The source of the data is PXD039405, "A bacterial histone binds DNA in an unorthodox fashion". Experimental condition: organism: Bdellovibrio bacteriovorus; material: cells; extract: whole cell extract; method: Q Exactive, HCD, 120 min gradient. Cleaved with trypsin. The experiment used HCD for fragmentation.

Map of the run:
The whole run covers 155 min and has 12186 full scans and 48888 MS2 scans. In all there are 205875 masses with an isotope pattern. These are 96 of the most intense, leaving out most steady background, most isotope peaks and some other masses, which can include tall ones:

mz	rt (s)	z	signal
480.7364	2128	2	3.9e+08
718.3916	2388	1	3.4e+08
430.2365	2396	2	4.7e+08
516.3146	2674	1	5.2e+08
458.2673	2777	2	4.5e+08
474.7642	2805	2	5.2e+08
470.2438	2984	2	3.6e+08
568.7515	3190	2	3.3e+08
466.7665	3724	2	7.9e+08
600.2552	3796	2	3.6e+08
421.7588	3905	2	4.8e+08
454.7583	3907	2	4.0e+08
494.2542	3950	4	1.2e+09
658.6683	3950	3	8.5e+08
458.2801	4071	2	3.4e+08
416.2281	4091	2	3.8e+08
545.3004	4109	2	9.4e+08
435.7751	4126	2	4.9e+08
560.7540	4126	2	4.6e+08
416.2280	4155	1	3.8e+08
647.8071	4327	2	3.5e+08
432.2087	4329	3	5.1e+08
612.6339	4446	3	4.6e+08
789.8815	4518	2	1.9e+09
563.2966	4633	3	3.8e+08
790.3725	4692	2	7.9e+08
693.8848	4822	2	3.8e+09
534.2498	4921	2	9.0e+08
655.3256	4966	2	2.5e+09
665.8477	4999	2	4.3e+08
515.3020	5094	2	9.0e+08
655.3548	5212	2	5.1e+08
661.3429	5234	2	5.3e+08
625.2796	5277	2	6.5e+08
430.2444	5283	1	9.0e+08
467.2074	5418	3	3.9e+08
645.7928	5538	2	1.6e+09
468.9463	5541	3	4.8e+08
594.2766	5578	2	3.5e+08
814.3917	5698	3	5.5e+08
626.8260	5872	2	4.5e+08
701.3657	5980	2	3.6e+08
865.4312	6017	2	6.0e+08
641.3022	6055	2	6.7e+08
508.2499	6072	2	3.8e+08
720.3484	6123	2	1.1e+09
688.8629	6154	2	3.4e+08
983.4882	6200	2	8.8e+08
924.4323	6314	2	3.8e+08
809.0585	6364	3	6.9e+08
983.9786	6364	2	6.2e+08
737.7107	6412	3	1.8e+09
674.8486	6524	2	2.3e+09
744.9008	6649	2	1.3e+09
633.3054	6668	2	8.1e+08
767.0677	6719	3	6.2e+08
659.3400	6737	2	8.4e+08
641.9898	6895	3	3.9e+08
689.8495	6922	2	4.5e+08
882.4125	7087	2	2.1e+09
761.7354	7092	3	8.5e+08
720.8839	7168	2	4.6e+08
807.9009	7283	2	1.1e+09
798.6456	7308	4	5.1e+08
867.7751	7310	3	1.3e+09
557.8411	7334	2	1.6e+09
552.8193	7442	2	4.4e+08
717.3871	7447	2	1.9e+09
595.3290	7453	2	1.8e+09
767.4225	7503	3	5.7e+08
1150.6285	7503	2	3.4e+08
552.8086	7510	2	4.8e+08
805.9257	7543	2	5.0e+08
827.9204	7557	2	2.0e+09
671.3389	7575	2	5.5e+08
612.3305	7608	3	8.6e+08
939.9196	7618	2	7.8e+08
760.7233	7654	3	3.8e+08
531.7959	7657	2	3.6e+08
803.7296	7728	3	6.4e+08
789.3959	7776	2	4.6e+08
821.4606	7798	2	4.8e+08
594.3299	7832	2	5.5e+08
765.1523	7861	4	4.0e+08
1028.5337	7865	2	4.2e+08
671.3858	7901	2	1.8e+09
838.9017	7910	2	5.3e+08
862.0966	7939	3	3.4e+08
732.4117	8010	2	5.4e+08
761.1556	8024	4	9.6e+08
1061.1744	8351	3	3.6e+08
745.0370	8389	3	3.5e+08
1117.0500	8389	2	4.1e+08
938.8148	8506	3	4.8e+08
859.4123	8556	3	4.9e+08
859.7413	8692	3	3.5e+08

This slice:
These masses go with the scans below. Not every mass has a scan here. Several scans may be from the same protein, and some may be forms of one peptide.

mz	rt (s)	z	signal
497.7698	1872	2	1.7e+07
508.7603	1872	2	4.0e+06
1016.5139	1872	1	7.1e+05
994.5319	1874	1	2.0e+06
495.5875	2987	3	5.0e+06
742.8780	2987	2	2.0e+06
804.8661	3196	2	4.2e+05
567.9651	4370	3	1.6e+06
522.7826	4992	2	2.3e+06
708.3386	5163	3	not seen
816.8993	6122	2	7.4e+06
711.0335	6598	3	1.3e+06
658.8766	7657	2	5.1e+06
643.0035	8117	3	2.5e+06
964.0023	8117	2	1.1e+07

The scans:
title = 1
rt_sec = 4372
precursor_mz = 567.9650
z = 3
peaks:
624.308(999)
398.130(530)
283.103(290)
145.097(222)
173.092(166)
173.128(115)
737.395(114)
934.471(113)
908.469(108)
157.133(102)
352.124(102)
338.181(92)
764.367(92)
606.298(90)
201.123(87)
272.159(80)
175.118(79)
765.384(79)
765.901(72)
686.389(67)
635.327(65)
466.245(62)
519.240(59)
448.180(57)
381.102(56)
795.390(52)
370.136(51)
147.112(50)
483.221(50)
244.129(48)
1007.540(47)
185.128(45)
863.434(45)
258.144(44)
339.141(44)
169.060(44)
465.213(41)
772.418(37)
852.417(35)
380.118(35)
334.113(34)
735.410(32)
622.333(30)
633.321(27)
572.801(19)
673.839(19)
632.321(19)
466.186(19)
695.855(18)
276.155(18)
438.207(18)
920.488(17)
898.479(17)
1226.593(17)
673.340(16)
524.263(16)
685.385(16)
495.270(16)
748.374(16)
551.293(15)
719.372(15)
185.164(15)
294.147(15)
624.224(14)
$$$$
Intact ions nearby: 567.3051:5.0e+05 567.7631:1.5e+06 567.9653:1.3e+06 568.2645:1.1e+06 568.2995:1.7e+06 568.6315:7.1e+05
ID: TAAISNHVLYINEEK (almost certain, 99%)
Source protein: Sulfatase N-terminal domain-containing protein (Bd0476, Q6MQJ0)
Fragment annotation: a2 145.097; y1 147.112; b2 173.092; b3 244.129; y2-H2O 258.144; y2 276.155; y8-H2O^2 495.270; y4 519.240; y9^2 572.801; y5 632.321; y11^2 673.340; y11^2 iso1 673.839; y6 795.390; y7 908.469; y8 1007.540

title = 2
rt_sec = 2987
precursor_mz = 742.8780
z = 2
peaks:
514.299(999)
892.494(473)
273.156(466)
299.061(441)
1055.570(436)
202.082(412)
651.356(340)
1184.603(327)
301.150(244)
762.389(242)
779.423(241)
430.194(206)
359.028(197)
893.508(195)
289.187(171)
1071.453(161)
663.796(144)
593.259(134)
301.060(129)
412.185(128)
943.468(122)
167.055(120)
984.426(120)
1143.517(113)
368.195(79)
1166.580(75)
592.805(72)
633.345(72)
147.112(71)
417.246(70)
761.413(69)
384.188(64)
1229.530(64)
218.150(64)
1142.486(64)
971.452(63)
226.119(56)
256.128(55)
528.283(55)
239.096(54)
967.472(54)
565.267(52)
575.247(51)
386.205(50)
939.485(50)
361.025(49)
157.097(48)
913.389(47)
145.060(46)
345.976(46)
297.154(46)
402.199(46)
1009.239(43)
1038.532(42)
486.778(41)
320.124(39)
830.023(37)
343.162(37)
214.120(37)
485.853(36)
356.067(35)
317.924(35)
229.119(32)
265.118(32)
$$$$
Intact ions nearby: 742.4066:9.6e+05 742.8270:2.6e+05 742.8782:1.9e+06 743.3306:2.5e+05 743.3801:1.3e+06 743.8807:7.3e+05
ID: SGGVEYIQHPQAAK (almost certain, 99%)
Source protein: Outer membrane protein beta-barrel domain-containing protein (Bd0486, Q6MQI0)
Fragment annotation: b2 145.060; y1 147.112; internal-GV 157.097; b3 202.082; internal-GGV 214.120; y2 218.150; internal-PQ 226.119; internal-VE 229.119; a4 273.156; y3 289.187; internal-PQA 297.154; b4 301.150; internal-GGVE 343.162; internal-PQAA 368.195; a5 402.199; b5-H2O 412.185; y4 417.246; b5 430.194; y5 514.299; y9^2 528.283; b6-H2O 575.247; y10^2 592.805; b6 593.259; y11-H2O^2 633.345; y6 651.356; y7-NH3 762.389; y7 779.423; y8 892.494; a9 943.468; b9 971.452; y9-NH3 1038.532; y9 1055.570; y10-H2O 1166.580; y10 1184.603

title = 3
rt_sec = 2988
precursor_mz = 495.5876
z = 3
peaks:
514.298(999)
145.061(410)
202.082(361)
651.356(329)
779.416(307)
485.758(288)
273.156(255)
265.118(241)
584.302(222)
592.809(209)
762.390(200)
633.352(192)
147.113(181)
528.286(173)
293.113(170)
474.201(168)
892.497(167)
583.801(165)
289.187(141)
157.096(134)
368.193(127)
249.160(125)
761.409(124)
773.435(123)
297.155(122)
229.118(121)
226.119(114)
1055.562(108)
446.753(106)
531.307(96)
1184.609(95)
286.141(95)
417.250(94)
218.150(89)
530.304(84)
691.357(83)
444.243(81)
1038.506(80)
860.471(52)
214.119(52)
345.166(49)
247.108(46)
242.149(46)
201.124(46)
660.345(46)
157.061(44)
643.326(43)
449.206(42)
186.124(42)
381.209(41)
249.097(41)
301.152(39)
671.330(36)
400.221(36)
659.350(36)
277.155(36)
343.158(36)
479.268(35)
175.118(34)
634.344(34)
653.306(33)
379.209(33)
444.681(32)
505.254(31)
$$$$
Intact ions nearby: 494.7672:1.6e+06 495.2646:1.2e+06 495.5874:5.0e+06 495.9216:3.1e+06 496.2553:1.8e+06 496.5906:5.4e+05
The same neutral mass as scan 2, in a different charge state and at about the same time. The peaks in common include scan 2's y5, y6, y7, y8, y9, y9^2, y10 and y10^2.
ID: SGGVEYIQHPQAAK (almost certain, 99%)
Source protein: Outer membrane protein beta-barrel domain-containing protein (Bd0486, Q6MQI0)
Fragment annotation: b2 145.061; y1 147.113; internal-GV 157.096; y2-NH3 201.124; b3 202.082; internal-GGV 214.119; y2 218.150; internal-PQ 226.119; internal-VE 229.118; internal-IQ 242.149; internal-YI-CO 249.160; internal-EY-CO 265.118; a4 273.156; internal-YI 277.155; internal-GVE 286.141; y3 289.187; internal-EY 293.113; internal-PQA 297.155; b4 301.152; internal-GGVE 343.158; internal-PQAA 368.193; internal-IQH 379.209; y4-NH3 400.221; y4 417.250; y8^2 446.753; internal-GVEY 449.206; y5 514.298; y9^2 528.286; y10-H2O^2 583.801; y10-H2O^2 iso1 584.302; y10^2 592.809; y6 651.356; y7-NH3 762.390; y7 779.416; y8 892.497; y9 1055.562; y10 1184.609

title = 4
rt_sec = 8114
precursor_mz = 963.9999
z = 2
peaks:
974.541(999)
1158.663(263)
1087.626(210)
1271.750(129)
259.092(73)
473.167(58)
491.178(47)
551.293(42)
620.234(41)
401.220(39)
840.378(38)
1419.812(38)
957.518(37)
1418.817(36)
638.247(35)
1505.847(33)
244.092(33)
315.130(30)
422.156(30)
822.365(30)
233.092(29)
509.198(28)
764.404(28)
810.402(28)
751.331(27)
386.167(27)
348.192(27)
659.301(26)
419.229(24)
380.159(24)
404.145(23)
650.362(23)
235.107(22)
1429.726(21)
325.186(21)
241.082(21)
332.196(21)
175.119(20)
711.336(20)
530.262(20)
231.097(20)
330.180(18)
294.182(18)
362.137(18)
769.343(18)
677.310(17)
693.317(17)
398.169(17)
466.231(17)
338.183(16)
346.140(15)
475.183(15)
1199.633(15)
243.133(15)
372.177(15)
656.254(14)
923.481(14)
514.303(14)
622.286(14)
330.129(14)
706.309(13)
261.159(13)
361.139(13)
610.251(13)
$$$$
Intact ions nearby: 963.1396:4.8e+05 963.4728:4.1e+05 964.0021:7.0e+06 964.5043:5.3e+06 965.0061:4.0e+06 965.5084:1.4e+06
ID: EEYSFLAIPINVGGVYR (almost certain, 99%)
Source protein: Outer membrane protein beta-barrel domain-containing protein (Bd0486, Q6MQI0)
Fragment annotation: y1 175.119; a2 231.097; internal-SF 235.107; b2-H2O 241.082; b2 259.092; internal-FL 261.159; internal-PIN 325.186; internal-SFL-H2O 330.180; internal-FLA 332.196; y2 338.183; internal-SFL 348.192; internal-YSF-H2O 380.159; internal-YSF 398.169; b3-H2O 404.145; internal-SFLA 419.229; b3 422.156; b4-H2O 491.178; y5 551.293; b5-H2O 638.247; y6 650.362; b5 656.254; b6-H2O 751.331; y7 764.404; b6 769.343; b7-H2O 822.365; b7 840.378; y9-NH3 957.518; y9 974.541; y10 1087.626; y11 1158.663; y12 1271.750; y13 1418.817; y13 iso1 1419.812; y14 1505.847

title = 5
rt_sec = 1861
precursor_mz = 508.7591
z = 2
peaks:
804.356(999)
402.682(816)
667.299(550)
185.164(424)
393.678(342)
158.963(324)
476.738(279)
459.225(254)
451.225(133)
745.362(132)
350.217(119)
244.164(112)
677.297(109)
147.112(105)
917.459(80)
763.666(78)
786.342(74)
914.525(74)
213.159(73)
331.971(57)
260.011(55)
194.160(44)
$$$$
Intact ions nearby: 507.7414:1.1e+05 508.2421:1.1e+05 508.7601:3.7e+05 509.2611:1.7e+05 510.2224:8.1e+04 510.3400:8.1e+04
ID: VIHTDNAPK, carrying a sodium ion in place of a proton (+21.982 Da) at an undetermined site (highly likely, 90%)
Source protein: Putative translation initiation inhibitor (tdcF, Q6MM76)
Fragment annotation: y1 147.112; a2 185.164; b2 213.159; y2 244.164; b3 350.217; y7-H2O^2 393.678; y7^2 402.682; y8^2 459.225; y6 667.299; y7-H2O 786.342; y7 804.356

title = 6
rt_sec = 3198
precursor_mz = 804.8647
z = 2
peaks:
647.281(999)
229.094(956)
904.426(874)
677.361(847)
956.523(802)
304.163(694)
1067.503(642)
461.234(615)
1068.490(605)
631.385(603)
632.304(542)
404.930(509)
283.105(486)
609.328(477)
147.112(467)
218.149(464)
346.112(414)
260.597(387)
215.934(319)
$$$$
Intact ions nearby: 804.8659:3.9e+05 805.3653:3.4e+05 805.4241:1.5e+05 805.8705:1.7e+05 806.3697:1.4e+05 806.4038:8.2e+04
ID: NNANQYNTLDNEAK (highly likely, 90%)
Source protein: Putative protease (Bd0751, Q6MPU0)
Fragment annotation: y1 147.112; y2 218.149; b2 229.094; b3-NH3 283.105; y4 461.234; y8 904.426; y9 1067.503

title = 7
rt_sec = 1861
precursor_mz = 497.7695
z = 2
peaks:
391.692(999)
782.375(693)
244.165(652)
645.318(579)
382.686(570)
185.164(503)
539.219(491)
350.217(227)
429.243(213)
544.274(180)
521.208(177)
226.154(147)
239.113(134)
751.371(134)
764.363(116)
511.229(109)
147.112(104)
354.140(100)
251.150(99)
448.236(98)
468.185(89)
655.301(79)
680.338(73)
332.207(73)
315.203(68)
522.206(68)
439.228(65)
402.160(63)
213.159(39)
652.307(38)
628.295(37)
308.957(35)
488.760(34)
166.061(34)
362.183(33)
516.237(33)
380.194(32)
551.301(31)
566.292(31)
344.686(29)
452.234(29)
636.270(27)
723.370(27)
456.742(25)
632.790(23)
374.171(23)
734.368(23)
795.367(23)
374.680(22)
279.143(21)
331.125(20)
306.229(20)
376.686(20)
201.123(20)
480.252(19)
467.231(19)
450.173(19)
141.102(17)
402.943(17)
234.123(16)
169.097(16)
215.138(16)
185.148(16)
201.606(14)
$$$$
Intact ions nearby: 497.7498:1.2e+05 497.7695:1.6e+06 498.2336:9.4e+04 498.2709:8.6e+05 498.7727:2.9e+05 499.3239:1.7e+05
Relative to scan 5, this peptide measures about 21.98 Da lighter. Recurring here: that scan's b2, b3, y1 and y2. Moved by the same mass, divided by the ion's charge: scan 5's y6 to 645.318, y7 to 782.375, y7^2 to 391.692, y8^2 to 448.236.
ID: VIHTDNAPK (almost certain, 99%)
Source protein: Putative translation initiation inhibitor (tdcF, Q6MM76)
Fragment annotation: internal-AP-CO 141.102; y1 147.112; internal-AP 169.097; a2 185.164; b2 213.159; y2-H2O 226.154; internal-HT 239.113; y2 244.165; internal-IH 251.150; y3 315.203; internal-TDN 331.125; b3-H2O 332.207; b3 350.217; internal-HTD 354.140; y7-H2O^2 382.686; y7^2 391.692; internal-TDNA 402.160; y4 429.243; y8-H2O^2 439.228; y8^2 448.236; internal-HTDN 468.185; precursor-H2O^2 488.760; y5 544.274; b5 566.292; y6-NH3 628.295; y6 645.318; b6 680.338; b7 751.371; y7-H2O 764.363; y7 782.375

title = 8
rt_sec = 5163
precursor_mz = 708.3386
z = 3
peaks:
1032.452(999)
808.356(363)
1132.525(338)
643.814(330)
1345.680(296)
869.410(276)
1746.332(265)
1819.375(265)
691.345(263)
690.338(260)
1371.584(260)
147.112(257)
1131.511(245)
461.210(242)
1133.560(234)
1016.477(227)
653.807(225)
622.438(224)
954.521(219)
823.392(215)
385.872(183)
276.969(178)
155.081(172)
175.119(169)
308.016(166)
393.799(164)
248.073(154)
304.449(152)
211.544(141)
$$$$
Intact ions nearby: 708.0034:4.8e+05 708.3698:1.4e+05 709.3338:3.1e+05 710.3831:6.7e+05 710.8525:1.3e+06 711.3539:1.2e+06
ID: QAGQGTYATLVSHDDAFANR via the M+1 peak (highly likely, 90%)
Source protein: Putative protease (Bd0751, Q6MPU0)
Fragment annotation: y1 175.119; y7 808.356; y16^2 869.410; y9 1032.452; y10 1131.511

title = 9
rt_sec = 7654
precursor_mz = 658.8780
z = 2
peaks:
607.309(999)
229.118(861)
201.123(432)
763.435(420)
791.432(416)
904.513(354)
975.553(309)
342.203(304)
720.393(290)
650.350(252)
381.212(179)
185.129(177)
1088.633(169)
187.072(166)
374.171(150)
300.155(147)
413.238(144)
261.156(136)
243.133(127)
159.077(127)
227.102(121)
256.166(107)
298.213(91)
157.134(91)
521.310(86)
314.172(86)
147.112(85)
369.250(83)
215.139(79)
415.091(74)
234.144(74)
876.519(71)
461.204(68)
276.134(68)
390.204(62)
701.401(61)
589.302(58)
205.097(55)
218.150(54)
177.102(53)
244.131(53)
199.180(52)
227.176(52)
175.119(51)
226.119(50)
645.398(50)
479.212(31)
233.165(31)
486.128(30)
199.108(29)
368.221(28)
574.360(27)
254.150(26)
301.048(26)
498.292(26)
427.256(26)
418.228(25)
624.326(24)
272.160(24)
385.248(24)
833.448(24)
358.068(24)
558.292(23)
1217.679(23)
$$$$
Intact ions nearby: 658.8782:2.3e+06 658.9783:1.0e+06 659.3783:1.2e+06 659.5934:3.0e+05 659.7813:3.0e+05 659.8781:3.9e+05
ID: VELALALPEFSK (almost certain, 99%)
Source protein: Sulfatase N-terminal domain-containing protein (Bd0476, Q6MQJ0)
Fragment annotation: y1 147.112; internal-LA-CO 157.134; internal-LA 185.129; internal-PE-CO 199.108; a2 201.123; internal-EL-CO 215.139; internal-PE 227.102; b2 229.118; y2 234.144; internal-EL 243.133; internal-ALA 256.166; internal-LAL 298.213; internal-ELA 314.172; b3 342.203; internal-LALA 369.250; internal-PEF 374.171; y3 381.212; b4 413.238; internal-ELAL 427.256; internal-PEFS 461.204; y5-H2O 589.302; y5 607.309; y6 720.393; y7 791.432; y8 904.513; y9 975.553; y10 1088.633; y11 1217.679

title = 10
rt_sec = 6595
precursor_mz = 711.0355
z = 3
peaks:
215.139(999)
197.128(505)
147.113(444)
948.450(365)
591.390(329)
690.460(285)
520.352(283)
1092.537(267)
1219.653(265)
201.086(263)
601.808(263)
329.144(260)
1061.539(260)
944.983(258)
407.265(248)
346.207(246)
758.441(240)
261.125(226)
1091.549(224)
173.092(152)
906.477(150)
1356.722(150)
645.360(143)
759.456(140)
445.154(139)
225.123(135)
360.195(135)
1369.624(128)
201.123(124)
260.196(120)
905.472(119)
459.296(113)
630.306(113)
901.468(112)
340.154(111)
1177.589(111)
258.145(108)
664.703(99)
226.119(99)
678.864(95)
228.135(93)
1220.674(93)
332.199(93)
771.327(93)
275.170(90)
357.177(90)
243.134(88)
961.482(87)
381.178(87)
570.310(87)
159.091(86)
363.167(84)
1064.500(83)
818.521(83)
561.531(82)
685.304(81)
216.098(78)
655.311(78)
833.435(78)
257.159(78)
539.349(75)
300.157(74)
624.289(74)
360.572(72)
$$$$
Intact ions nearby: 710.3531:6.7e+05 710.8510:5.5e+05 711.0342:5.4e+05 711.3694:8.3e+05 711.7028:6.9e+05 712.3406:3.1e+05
ID: ELSSMNLHGENTQVALFIK (almost certain, 99%)
Source protein: Sulfatase N-terminal domain-containing protein (Bd0476, Q6MQJ0)
Fragment annotation: y1 147.113; a2 215.139; b2-H2O 225.123; b2 243.134; y2 260.196; internal-ALF 332.199; y3 407.265; y4 520.352; y5 591.390; y12^2 678.864; y6 690.460; y7 818.521; y16^2 901.468; y17^2 944.983; y11 1219.653; y12 1356.722

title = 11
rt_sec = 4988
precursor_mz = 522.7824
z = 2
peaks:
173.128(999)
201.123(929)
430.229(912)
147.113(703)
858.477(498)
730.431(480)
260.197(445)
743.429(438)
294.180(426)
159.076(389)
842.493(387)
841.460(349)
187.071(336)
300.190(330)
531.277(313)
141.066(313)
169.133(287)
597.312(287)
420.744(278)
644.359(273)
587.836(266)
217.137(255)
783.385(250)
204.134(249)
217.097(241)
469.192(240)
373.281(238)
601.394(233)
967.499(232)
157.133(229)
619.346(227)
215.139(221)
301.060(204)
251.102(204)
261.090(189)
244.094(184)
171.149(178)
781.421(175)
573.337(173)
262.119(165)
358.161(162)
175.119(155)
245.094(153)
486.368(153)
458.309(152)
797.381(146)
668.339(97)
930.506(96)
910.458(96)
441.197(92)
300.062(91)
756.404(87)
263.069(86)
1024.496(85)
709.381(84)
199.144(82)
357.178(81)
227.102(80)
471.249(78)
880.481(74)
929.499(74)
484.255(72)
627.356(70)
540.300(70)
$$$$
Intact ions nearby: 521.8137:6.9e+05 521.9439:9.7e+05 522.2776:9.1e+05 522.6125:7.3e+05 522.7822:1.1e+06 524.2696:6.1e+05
ID: ADQEDLLLK (almost certain, 99%)
Source protein: Sulfatase N-terminal domain-containing protein (Bd0476, Q6MQJ0)
Fragment annotation: y1 147.113; a2 159.076; b2 187.071; y2 260.197; internal-EDL 358.161; y3 373.281; y7-H2O^2 420.744; y4 486.368; y5 601.394; y6 730.431; y7-NH3 841.460

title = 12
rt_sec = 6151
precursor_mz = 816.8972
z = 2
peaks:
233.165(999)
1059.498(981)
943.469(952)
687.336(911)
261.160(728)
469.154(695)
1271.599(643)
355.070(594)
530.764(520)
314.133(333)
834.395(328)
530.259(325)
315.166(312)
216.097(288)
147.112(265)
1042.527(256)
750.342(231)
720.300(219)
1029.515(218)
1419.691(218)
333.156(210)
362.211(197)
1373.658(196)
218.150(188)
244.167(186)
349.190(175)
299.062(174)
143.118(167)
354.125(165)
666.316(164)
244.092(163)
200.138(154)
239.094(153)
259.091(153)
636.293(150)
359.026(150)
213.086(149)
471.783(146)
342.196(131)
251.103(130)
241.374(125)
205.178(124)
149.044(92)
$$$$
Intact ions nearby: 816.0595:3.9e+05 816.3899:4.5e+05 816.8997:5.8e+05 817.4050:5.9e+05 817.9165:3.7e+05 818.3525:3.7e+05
ID: FITPDPQFPDQEAK (almost certain, 99%)
Source protein: Outer membrane protein beta-barrel domain-containing protein (Bd0486, Q6MQI0)
Fragment annotation: y1 147.112; y2-H2O 200.138; internal-PD 213.086; internal-DQ-CO 216.097; y2 218.150; a2 233.165; internal-DQ 244.092; b2 261.160; internal-TPD 314.133; b3 362.211; y9^2 530.259; y11^2 636.293; y6 687.336; y7 834.395; y9 1059.498; y11 1271.599

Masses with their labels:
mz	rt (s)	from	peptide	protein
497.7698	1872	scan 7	VIHTDNAPK	tdcF
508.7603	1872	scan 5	VIHTDNAPK with a sodium ion in place of a proton (+21.982 Da); the site is not settled	tdcF
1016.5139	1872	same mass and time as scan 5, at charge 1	VIHTDNAPK with a sodium ion in place of a proton (+21.982 Da); the site is not settled	tdcF
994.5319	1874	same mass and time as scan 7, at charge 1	VIHTDNAPK	tdcF
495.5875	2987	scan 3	SGGVEYIQHPQAAK	Outer membrane protein beta-barrel domain-containing protein (Q6MQI0)
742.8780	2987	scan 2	SGGVEYIQHPQAAK	Outer membrane protein beta-barrel domain-containing protein (Q6MQI0)
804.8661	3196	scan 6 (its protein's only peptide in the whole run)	NNANQYNTLDNEAK	Putative protease (Q6MPU0) (rests on one peptide)
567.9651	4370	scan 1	TAAISNHVLYINEEK	Sulfatase N-terminal domain-containing protein (Q6MQJ0)
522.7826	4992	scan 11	ADQEDLLLK	Sulfatase N-terminal domain-containing protein (Q6MQJ0)
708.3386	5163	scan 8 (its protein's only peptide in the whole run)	QAGQGTYATLVSHDDAFANR via the M+1 peak	Putative protease (Q6MPU0) (rests on one peptide)
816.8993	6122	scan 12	FITPDPQFPDQEAK	Outer membrane protein beta-barrel domain-containing protein (Q6MQI0)
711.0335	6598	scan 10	ELSSMNLHGENTQVALFIK	Sulfatase N-terminal domain-containing protein (Q6MQJ0)
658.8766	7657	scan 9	VELALALPEFSK	Sulfatase N-terminal domain-containing protein (Q6MQJ0)
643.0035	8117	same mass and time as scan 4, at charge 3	EEYSFLAIPINVGGVYR	Outer membrane protein beta-barrel domain-containing protein (Q6MQI0)
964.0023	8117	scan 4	EEYSFLAIPINVGGVYR	Outer membrane protein beta-barrel domain-containing protein (Q6MQI0)

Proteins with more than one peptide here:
- Scans 1, 9, 10 and 11: 4 peptides of Sulfatase N-terminal domain-containing protein (Bd0476, Q6MQJ0). These scans cover residues 247-265, 348-362, 425-433 and 578-589 of its 603 residues.
- Scans 2, 3, 4 and 12: 3 peptides of Outer membrane protein beta-barrel domain-containing protein (Bd0486, Q6MQI0). These scans cover residues 122-135 and 225-255 of its 356 residues.
- Scans 6 and 8: 2 peptides of Putative protease (Bd0751, Q6MPU0). These scans cover residues 117-136 and 245-258 of its 342 residues.